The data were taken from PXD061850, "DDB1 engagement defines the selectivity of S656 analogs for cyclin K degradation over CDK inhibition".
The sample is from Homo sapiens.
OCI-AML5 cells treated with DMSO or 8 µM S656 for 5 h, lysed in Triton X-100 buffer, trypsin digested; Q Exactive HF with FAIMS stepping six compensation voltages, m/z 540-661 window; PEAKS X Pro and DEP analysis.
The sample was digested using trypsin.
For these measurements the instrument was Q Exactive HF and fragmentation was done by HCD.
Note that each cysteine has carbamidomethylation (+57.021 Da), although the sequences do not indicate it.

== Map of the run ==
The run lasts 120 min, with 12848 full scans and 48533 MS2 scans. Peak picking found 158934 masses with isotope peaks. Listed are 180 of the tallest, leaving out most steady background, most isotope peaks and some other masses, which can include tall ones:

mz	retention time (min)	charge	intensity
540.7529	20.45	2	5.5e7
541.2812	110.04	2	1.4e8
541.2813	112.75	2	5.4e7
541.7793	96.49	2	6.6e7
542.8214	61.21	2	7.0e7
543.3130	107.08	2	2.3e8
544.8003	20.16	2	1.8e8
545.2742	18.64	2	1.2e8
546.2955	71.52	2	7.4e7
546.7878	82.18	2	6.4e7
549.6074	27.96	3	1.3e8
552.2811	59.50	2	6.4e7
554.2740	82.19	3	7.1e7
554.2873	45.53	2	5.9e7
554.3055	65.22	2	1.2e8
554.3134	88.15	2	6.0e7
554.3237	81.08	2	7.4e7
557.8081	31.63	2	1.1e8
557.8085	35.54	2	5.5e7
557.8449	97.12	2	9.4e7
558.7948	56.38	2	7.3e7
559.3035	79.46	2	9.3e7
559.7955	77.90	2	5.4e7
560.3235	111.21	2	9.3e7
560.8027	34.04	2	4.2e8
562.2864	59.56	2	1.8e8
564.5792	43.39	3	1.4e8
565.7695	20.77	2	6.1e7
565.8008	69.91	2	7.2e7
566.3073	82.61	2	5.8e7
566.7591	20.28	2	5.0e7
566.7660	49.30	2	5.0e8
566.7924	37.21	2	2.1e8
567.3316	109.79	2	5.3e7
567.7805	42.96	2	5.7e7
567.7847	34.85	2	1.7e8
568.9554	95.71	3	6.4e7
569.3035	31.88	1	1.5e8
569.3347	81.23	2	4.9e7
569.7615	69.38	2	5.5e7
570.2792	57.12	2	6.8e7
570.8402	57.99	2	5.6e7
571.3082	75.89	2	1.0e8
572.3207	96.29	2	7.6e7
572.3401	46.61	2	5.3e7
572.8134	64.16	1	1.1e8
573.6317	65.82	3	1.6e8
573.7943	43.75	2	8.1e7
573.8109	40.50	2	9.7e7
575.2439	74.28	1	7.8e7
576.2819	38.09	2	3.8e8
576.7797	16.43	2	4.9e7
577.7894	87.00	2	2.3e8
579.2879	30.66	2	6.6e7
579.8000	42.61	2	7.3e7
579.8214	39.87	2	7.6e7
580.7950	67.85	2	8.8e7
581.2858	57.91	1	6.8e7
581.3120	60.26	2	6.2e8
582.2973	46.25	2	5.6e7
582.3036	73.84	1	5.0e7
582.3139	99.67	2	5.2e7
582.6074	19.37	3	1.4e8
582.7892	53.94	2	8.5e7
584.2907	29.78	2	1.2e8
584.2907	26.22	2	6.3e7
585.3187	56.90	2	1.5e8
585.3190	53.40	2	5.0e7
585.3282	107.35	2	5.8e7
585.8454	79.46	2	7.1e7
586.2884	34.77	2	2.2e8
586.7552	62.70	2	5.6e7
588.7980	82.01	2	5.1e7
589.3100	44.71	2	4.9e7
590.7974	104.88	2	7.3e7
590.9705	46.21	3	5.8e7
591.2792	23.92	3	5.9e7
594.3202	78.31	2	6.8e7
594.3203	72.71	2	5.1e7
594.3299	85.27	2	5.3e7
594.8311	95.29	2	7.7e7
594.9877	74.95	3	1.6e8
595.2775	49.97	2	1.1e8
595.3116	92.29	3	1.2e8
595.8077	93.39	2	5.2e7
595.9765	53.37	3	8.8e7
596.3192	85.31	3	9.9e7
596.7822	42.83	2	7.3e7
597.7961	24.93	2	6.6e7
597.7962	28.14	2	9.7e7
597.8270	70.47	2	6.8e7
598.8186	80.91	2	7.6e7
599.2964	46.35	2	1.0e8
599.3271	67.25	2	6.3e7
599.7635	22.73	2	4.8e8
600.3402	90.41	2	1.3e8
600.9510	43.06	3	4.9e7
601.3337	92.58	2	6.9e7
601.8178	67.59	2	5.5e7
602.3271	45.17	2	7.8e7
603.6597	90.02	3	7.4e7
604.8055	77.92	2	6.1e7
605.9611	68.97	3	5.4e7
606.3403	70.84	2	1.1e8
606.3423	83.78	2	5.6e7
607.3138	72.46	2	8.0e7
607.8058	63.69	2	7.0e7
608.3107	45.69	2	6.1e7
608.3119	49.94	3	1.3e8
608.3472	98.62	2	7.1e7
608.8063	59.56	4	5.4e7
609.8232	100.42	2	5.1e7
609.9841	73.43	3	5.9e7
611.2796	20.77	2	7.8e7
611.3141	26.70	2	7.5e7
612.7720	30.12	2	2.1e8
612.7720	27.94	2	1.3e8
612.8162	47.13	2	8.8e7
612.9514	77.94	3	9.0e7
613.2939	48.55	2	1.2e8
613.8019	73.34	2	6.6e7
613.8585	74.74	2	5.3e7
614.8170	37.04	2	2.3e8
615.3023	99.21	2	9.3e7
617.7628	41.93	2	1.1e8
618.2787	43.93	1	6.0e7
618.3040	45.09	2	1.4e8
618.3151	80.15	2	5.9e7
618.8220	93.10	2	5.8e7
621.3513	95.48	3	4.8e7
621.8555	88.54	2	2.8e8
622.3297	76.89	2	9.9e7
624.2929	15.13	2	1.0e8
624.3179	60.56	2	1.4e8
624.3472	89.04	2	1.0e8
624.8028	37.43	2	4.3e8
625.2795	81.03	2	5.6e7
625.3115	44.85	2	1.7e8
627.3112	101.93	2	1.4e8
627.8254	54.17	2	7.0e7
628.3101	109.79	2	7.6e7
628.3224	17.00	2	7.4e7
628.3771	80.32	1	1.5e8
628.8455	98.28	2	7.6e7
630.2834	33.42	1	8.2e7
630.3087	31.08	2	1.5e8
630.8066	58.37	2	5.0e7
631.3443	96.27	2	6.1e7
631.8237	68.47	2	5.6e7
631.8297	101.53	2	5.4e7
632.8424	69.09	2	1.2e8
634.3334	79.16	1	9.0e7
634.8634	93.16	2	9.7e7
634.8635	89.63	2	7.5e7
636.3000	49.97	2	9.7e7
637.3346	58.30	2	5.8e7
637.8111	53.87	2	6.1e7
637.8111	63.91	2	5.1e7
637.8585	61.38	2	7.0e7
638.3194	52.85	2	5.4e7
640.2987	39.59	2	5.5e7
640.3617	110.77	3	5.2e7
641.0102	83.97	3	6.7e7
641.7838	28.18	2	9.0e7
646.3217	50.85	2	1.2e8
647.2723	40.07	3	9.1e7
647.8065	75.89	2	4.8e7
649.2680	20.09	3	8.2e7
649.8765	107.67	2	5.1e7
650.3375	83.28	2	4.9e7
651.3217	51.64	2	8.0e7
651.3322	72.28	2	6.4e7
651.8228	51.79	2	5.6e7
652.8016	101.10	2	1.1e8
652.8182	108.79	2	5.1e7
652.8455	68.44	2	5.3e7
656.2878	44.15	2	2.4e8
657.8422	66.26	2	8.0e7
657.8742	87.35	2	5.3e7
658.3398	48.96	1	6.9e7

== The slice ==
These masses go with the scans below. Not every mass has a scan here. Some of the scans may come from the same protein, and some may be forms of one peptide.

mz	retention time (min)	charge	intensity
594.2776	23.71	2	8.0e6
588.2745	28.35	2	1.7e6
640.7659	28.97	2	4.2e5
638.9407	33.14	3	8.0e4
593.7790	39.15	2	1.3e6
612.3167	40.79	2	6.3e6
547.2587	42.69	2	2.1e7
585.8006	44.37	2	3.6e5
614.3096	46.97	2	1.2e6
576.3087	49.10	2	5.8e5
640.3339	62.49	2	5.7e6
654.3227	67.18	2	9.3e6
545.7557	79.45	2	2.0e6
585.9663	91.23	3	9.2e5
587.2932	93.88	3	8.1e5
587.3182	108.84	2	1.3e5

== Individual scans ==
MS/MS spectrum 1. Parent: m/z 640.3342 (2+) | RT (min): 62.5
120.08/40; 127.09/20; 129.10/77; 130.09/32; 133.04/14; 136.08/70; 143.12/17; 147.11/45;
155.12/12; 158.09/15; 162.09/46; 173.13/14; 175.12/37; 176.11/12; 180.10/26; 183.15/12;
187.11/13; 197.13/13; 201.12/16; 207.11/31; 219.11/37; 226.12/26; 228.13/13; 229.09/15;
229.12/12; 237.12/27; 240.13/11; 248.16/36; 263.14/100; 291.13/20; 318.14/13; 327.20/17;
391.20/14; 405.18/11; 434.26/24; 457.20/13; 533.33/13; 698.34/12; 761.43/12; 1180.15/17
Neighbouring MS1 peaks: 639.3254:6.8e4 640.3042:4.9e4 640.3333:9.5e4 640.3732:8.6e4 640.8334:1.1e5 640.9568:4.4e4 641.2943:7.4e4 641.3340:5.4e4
Fragment annotation: 263.14 a2, 129.10 y1-H2O, 136.08 Imm-Y, 147.11 y1, 248.16 y2, 130.09 y1-NH3, 434.26 y4, 291.13 b2, 533.33 y5, 457.20 int NNLD, 761.43 y7, 405.18 b3
Putative IDs:
* [Delta:H(2)C(2)]-TYNNLDVSVTK (prob. 90%)
From: 5'-AMP-activated protein kinase subunit gamma-1 (PRKAG1, P54619)

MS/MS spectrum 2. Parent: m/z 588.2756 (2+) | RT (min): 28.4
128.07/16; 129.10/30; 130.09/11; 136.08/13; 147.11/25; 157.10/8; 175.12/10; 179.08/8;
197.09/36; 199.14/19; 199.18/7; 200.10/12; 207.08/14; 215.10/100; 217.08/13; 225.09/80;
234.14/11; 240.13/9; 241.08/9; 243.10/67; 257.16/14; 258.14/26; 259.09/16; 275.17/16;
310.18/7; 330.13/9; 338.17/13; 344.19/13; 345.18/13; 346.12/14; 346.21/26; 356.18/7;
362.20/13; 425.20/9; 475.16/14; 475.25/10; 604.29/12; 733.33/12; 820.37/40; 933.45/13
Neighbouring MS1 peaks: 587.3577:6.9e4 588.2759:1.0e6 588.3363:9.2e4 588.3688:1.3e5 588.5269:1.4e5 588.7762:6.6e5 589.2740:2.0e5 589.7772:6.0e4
Fragment annotation: 215.10 a2, 225.09 b2-H2O, 243.10 b2, 820.37 y7, 129.10 y1-H2O, 258.14 y2-NH3, 346.21 y3, 147.11 y1, 128.07 a1, 259.09 int EE, 275.17 y2, 475.16 int SEEE, 257.16 y2-H2O, 346.12 int SEE, 933.45 y8, 217.08 int SE, 338.17 b3-H2O, 604.29 y5, 200.10 int AQ, 733.33 y6, 130.09 y1-NH3, 475.25 y4, 425.20 b4-H2O, 241.08 int EE-H2O, 330.13 int EEA, 356.18 b3
Putative IDs:
* [Delta:H(2)C(2)]-ESLSEEEAQK (prob. 85%)
From: Serrate RNA effector molecule homolog (SRRT, Q9BXP5)

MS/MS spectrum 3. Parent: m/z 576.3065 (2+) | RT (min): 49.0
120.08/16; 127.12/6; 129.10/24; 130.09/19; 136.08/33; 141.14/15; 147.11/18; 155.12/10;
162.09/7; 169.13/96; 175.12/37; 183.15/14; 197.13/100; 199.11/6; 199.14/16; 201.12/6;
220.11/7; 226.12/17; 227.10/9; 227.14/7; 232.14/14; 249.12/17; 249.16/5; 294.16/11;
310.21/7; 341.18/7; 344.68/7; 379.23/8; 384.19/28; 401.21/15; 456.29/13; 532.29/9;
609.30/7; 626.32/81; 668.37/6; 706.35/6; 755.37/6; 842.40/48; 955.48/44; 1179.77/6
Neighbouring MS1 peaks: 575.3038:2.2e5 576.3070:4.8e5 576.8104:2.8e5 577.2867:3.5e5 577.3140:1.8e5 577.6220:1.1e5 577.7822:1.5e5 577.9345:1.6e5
Fragment annotation: 197.13 b2, 169.13 a2, 626.32 y5, 842.40 y7, 955.48 y8, 175.12 y1, 384.19 y3-NH3, 226.12 int PQ, 401.21 y3, 227.10 int EP, 379.23 b4-H2O, 609.30 y5-NH3, 310.21 b3, 755.37 y6, 199.11 int EP-CO, 201.12 int LS
Putative IDs:
* [Delta:H(2)C(2)]-VALSEPQPER (prob. 85%)
From: Serrate RNA effector molecule homolog (SRRT, Q9BXP5)

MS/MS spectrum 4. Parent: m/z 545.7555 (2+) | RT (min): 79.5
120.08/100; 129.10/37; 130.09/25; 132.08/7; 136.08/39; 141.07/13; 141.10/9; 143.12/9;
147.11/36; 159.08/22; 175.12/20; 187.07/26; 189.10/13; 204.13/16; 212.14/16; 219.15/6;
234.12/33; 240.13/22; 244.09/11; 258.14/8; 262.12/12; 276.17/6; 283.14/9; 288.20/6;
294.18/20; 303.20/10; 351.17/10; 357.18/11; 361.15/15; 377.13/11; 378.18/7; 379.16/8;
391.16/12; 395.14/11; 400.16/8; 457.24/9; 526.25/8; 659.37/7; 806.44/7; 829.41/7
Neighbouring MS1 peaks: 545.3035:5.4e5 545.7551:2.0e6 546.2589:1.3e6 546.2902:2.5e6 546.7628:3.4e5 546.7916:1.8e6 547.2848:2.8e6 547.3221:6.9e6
Fragment annotation: 120.08 Imm-F, 136.08 Imm-Y, 129.10 y1-H2O, 147.11 y1, 130.09 y1-NH3, 240.13 b2, 294.18 y2, 212.14 a2, 395.14 int CSF, 377.13 int CSF-H2O, 457.24 y3, 400.16 b3, 276.17 y2-H2O
Putative IDs:
* [Delta:H(2)C(2)]-VNCSFYFK (prob. 90%)
From: Splicing factor U2AF 35 kDa subunit (U2AF1, Q01081) (or a close relative)

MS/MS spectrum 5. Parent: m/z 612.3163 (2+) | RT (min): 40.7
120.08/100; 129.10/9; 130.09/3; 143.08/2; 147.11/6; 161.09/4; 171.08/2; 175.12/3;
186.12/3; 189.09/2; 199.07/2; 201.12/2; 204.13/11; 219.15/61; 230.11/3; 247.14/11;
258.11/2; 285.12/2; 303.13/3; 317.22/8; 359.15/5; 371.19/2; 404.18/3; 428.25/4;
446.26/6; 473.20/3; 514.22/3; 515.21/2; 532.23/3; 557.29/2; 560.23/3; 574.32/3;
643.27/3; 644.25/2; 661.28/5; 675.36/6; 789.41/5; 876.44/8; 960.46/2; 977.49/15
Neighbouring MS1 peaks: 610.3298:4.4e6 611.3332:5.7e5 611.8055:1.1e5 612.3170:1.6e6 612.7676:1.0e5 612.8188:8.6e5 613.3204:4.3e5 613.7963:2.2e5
Fragment annotation: 120.08 Imm-F, 219.15 a2, 977.49 y9, 247.14 b2, 204.13 y2, 129.10 y1-H2O, 876.44 y8, 317.22 y3, 446.26 y4, 147.11 y1, 675.36 y6, 359.15 int TQE, 789.41 y7, 428.25 y4-H2O, 161.09 int TS-CO, 130.09 y1-NH3, 574.32 y5, 532.23 b5-NH3, 186.12 y2-H2O, 404.18 int TSNT, 230.11 int TQ, 303.13 int TSN, 473.20 int NTQE, 557.29 y5-NH3, 258.11 int QE, 285.12 int TSN-H2O, 201.12 int VT, 371.19 int QEL, 960.46 y9-NH3, 189.09 int TS, 171.08 int TS-H2O
Putative IDs:
* FVTSNTQELGK (prob. 99%)
From: Serrate RNA effector molecule homolog (SRRT, Q9BXP5)

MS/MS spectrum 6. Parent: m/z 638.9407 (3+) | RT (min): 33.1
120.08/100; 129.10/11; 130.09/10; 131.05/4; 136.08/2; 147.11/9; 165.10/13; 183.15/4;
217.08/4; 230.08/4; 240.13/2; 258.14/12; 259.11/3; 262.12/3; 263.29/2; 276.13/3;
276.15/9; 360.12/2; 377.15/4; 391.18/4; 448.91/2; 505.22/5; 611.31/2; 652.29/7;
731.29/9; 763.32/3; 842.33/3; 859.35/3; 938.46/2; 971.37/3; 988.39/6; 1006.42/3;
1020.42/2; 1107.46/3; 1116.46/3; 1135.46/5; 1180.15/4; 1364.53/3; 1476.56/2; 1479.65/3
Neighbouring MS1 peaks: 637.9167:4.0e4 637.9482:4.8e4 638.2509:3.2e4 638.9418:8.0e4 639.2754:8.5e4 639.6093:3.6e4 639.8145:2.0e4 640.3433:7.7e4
Fragment annotation: 120.08 Imm-F, 258.14 y2-H2O, 129.10 y1-H2O, 130.09 y1-NH3, 276.15 y2, 147.11 y1, 652.29 y5, 505.22 y4, 1135.46 b9, 391.18 y3, 230.08 int ND, 377.15 int FND, 276.13 b2, 262.12 int FN, 259.11 b2-NH3, 1107.46 a9, 1006.42 b8, 763.32 y12^2
Putative IDs:
* FQNDRTEDEQFNDEK (prob. 99%)
From: Calcium-binding protein 39 (CAB39, Q9Y376)

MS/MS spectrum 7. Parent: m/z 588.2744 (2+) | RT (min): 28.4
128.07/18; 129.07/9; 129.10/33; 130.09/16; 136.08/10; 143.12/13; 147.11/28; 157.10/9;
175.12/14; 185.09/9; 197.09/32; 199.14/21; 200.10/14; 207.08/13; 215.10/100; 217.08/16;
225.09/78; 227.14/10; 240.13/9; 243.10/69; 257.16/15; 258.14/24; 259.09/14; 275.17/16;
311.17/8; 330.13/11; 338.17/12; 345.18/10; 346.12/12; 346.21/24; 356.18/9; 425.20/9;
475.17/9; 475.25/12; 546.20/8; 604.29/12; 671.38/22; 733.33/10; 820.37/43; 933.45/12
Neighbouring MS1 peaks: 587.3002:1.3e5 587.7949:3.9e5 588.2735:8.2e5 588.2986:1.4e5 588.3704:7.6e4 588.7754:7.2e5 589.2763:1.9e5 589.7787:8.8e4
Same precursor as scan 2 and at about the same time. Recurring here: scan 2's y1, y2, y3, y4, y5, y6, y7 and y8.
Fragment annotation: 215.10 a2, 225.09 b2-H2O, 243.10 b2, 820.37 y7, 129.10 y1-H2O, 147.11 y1, 258.14 y2-NH3, 346.21 y3, 128.07 a1, 217.08 int SE, 275.17 y2, 130.09 y1-NH3, 257.16 y2-H2O, 200.10 int AQ, 259.09 int EE, 338.17 b3-H2O, 346.12 int SEE, 933.45 y8, 604.29 y5, 475.25 y4, 330.13 int EEA, 733.33 y6, 356.18 b3, 475.17 int SEEE, 425.20 b4-H2O
Putative IDs:
* [Delta:H(2)C(2)]-ESLSEEEAQK (prob. 85%)
From: Serrate RNA effector molecule homolog (SRRT, Q9BXP5)

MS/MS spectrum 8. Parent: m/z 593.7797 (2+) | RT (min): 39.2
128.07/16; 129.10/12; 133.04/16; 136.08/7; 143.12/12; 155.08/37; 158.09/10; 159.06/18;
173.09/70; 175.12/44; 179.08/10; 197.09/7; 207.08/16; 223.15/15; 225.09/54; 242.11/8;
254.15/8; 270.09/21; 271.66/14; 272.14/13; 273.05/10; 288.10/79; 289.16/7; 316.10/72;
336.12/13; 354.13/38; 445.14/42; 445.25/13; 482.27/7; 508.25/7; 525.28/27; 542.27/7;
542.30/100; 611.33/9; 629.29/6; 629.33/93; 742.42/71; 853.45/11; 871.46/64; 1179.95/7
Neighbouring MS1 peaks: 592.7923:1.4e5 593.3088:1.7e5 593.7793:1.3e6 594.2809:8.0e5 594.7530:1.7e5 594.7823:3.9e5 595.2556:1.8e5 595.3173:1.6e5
Fragment annotation: 542.30 y5, 629.33 y6, 288.10 a2, 316.10 b2, 742.42 y7, 871.46 y8, 175.12 y1, 445.14 b3, 155.08 int PG, 525.28 y5-NH3, 133.04 Imm-C(cam), 128.07 a1, 271.66 y5^2, 445.25 y4, 272.14 y2-NH3, 853.45 y8-H2O, 158.09 y1-NH3, 611.33 y6-H2O, 242.11 int SPG, 254.15 int PGV, 289.16 y2
Putative IDs:
* [Delta:H(2)C(2)]-ECELSPGVNR (prob. 90%)
From: Serrate RNA effector molecule homolog (SRRT, Q9BXP5)

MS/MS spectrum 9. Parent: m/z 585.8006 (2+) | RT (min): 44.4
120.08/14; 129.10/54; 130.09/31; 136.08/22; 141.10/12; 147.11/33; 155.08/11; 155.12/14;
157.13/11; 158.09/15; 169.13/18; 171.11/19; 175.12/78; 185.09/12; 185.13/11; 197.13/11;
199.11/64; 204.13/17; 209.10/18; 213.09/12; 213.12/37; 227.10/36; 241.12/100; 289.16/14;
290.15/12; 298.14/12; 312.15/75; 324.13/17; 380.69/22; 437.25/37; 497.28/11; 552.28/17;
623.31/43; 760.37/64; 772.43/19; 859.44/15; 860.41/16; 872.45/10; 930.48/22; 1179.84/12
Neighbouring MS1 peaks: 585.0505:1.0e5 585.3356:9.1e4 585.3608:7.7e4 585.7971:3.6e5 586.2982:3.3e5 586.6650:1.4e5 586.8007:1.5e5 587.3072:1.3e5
Fragment annotation: 241.12 b2, 175.12 y1, 312.15 b3, 760.37 y6, 623.31 y5, 213.12 a2, 437.25 y3, 380.69 y6^2, 136.08 Imm-Y, 930.48 y8, 171.11 int AV, 209.10 int HA, 552.28 y4, 324.13 int HAD, 859.44 y7, 158.09 y1-NH3
Putative IDs:
* [Delta:H(2)C(2)]-VDAVHADVYR (prob. 90%)
From: Condensin complex subunit 2 (NCAPH, Q15003)

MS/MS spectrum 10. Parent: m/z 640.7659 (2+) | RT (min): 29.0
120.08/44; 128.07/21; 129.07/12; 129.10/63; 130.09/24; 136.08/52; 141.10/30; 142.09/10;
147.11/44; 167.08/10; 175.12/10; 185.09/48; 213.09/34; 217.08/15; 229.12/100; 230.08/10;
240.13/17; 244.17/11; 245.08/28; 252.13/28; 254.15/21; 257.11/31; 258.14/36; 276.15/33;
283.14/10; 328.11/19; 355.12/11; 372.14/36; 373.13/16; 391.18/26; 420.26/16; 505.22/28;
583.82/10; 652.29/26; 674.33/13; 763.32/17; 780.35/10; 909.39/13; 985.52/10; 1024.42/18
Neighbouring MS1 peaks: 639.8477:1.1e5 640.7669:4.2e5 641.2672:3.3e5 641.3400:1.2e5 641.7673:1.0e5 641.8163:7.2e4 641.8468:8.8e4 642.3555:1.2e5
Compared with scan 6, the neutral mass is about 634.28 Da lighter. Recurring here: that scan's y1, y2, y3, y4 and y5. Shifted by that mass: that scan's b8 to 372.14 (b3 here).
Fragment annotation: 229.12 a2, 129.10 y1-H2O, 147.11 y1, 120.08 Imm-F, 258.14 y2-H2O, 372.14 b3, 276.15 y2, 257.11 b2, 505.22 y4, 245.08 int ED, 652.29 y5, 391.18 y3, 130.09 y1-NH3, 128.07 b1, 1024.42 y8, 763.32 y6-NH3, 373.13 int DEQ, 217.08 int ED-CO, 909.39 y7, 355.12 int DEQ-H2O, 230.08 int ND, 780.35 y6
Putative IDs:
* [Delta:H(2)C(2)]-TEDEQFNDEK (prob. 90%)
From: Calcium-binding protein 39 (CAB39, Q9Y376)

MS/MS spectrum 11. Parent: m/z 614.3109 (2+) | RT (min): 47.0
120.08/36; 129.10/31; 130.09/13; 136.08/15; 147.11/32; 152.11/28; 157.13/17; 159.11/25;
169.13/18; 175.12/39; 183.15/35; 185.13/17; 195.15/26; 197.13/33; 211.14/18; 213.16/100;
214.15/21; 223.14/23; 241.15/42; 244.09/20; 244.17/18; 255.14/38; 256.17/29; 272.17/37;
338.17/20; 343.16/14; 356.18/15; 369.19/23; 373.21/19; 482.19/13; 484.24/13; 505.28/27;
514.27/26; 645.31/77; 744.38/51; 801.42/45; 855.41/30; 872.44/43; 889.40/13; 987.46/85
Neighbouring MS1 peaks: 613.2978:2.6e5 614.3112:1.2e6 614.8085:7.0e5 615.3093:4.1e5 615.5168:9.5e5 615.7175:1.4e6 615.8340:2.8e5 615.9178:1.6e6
Fragment annotation: 213.16 a2, 987.46 y8, 645.31 y5, 744.38 y6, 872.44 y7, 241.15 b2, 175.12 y1, 255.14 y2-NH3, 272.17 y2, 855.41 y7-NH3, 514.27 y4, 369.19 y3-NH3, 223.14 b2-H2O, 244.09 int DQ, 338.17 b3-H2O, 356.18 b3, 343.16 int DQV, 484.24 b4
Putative IDs:
* [Delta:H(2)C(2)]-LTDQVMQNPR (prob. 85%)
From: Nucleosome assembly protein 1-like 4 (NAP1L4, Q99733)

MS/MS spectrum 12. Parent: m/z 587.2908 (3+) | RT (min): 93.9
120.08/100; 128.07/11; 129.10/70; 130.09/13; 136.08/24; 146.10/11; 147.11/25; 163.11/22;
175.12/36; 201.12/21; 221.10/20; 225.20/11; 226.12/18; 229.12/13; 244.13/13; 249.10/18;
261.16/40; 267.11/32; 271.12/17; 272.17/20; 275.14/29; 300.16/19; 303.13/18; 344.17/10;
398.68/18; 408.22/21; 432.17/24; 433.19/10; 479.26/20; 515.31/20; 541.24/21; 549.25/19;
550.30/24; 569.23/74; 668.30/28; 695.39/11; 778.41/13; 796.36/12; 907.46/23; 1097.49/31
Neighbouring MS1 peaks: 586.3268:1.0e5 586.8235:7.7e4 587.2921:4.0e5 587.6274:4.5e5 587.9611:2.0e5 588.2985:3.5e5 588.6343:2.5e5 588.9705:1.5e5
Fragment annotation: 120.08 Imm-F, 569.23 b4, 129.10 y1-H2O, 261.16 y2, 267.11 int EH, 1097.49 b9, 275.14 a2, 668.30 b5, 147.11 y1, 432.17 b3, 550.30 y5, 541.24 a4, 408.22 y3, 201.12 int DI-CO, 479.26 y4, 549.25 b9^2, 300.16 int DIA, 249.10 int EH-H2O, 303.13 b2, 398.68 b6^2, 130.09 y1-NH3, 244.13 y2-NH3, 229.12 int DI, 778.41 y7, 796.36 b6, 146.10 a1, 433.19 b7-H2O^2
Putative IDs:
* [Delta:H(2)C(2)]-FEEHVQSVDIAAFNK (prob. 90%)
From: Elongation factor 1-delta (EEF1D, P29692)

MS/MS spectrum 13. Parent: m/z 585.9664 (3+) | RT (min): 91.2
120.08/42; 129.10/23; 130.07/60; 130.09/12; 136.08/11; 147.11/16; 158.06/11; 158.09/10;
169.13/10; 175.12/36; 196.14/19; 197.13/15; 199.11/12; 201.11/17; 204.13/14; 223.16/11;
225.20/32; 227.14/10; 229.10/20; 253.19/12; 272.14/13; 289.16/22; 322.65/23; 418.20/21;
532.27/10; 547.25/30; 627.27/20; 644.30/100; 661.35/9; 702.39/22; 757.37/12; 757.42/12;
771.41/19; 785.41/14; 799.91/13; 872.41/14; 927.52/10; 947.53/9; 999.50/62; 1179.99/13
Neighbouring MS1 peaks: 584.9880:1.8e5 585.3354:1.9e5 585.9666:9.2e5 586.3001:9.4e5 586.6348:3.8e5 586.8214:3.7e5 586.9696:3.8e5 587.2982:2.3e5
Fragment annotation: 644.30 y5, 999.50 b9, 130.07 a1, 120.08 Imm-F, 175.12 y1, 547.25 y4, 322.65 y5^2, 289.16 y2, 418.20 y3, 627.27 y5-NH3, 229.10 b2, 201.11 a2, 785.41 b7, 872.41 y7, 799.91 y14^2, 272.14 y2-NH3, 757.37 y6, 158.06 b1, 158.09 y1-NH3, 532.27 b4
Putative IDs:
* [Delta:H(2)C(2)]-MAFRPGVVDLPEENR (prob. 90%)
From: Double-strand-break repair protein rad21 homolog (RAD21, O60216)

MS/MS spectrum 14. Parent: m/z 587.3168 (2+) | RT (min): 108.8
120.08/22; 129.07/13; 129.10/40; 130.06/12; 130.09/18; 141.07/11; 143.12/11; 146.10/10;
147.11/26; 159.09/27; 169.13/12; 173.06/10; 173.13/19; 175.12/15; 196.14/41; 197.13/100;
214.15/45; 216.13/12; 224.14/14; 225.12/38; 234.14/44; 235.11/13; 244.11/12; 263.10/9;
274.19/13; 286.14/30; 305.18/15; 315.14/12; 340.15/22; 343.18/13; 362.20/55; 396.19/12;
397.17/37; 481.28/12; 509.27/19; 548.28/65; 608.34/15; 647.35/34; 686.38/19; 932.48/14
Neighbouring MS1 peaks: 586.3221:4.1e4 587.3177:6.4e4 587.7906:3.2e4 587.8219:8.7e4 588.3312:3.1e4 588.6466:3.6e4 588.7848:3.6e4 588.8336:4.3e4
Fragment annotation: 548.28 y5, 362.20 y4, 214.15 a2, 234.14 y2, 129.10 y1-H2O, 225.12 b2-NH3, 397.17 b4-NH3, 647.35 y6, 286.14 int LDG, 159.09 Imm-W, 147.11 y1, 340.15 b3-NH3, 509.27 b5-H2O, 130.09 y1-NH3, 305.18 y3, 608.34 b6-H2O, 932.48 y9, 224.14 b2-H2O, 129.07 int GA, 343.18 int VWG, 216.13 y2-H2O, 244.11 int WG, 315.14 int WGA, 396.19 b4-H2O, 173.06 int DG
Putative IDs:
* QLDGLVWGASK (prob. 99%)
From: Elongation factor 1-delta (EEF1D, P29692)

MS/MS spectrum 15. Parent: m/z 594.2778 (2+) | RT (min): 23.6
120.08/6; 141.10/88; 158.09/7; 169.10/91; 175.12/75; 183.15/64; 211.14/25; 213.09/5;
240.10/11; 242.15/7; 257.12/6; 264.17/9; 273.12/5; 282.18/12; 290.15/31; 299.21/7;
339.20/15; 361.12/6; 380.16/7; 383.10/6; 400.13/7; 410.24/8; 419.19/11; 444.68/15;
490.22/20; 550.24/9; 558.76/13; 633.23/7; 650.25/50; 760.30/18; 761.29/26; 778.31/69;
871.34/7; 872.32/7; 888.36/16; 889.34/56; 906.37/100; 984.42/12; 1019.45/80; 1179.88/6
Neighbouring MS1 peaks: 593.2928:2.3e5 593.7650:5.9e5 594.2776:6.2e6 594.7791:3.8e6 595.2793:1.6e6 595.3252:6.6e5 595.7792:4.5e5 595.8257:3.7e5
Fragment annotation: 906.37 y7, 169.10 b2, 141.10 a2, 1019.45 y8, 175.12 y1, 778.31 y6, 183.15 int PL-CO, 889.34 y7-NH3, 650.25 y5, 290.15 y2, 761.29 y6-NH3, 211.14 int PL, 490.22 y4, 760.30 y6-H2O, 888.36 y7-H2O, 444.68 y7-H2O^2, 339.20 int PLQ, 558.76 y9^2, 282.18 b3, 419.19 y3, 264.17 b3-H2O, 550.24 y9-NH3^2, 410.24 b4, 158.09 y1-NH3, 633.23 y5-NH3, 242.15 int LQ, 361.12 int CAE, 257.12 int QQ, 273.12 y2-NH3
Putative IDs:
* APLQQCAEDR (prob. 99%)
From: Condensin complex subunit 2 (NCAPH, Q15003)

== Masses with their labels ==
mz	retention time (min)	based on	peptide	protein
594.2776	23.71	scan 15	APLQQCAEDR	NCAPH
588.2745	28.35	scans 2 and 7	[Delta:H(2)C(2)]-ESLSEEEAQK	SRRT
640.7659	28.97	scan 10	[Delta:H(2)C(2)]-TEDEQFNDEK	CAB39
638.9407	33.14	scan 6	FQNDRTEDEQFNDEK	CAB39
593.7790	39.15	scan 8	[Delta:H(2)C(2)]-ECELSPGVNR	SRRT
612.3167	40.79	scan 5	FVTSNTQELGK	SRRT
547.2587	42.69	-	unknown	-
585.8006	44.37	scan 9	[Delta:H(2)C(2)]-VDAVHADVYR	NCAPH
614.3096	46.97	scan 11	[Delta:H(2)C(2)]-LTDQVMQNPR	NAP1L4
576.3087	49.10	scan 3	[Delta:H(2)C(2)]-VALSEPQPER	SRRT
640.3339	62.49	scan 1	[Delta:H(2)C(2)]-TYNNLDVSVTK	PRKAG1
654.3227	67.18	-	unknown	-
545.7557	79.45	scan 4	[Delta:H(2)C(2)]-VNCSFYFK	U2AF1 (or a close relative)
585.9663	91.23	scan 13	[Delta:H(2)C(2)]-MAFRPGVVDLPEENR	RAD21
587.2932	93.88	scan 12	[Delta:H(2)C(2)]-FEEHVQSVDIAAFNK	EEF1D
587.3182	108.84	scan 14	QLDGLVWGASK	EEF1D

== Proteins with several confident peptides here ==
- Scans 2, 3, 5, 7 and 8: 4 peptides of Serrate RNA effector molecule homolog (SRRT, Q9BXP5). These scans cover residues 450-459, 489-498, 678-687 and 700-710 of its 876 residues.
- Scans 6 and 10: 2 peptides of Calcium-binding protein 39 (CAB39, Q9Y376). These scans cover residues 309-323 of its 341 residues.
- Scans 9 and 15: 2 peptides of Condensin complex subunit 2 (NCAPH, Q15003). These scans cover residues 169-178 and 304-313 of its 741 residues.
- Scans 12 and 14: 2 peptides of Elongation factor 1-delta (EEF1D, P29692). These scans cover residues 222-232 and 266-280 of its 281 residues.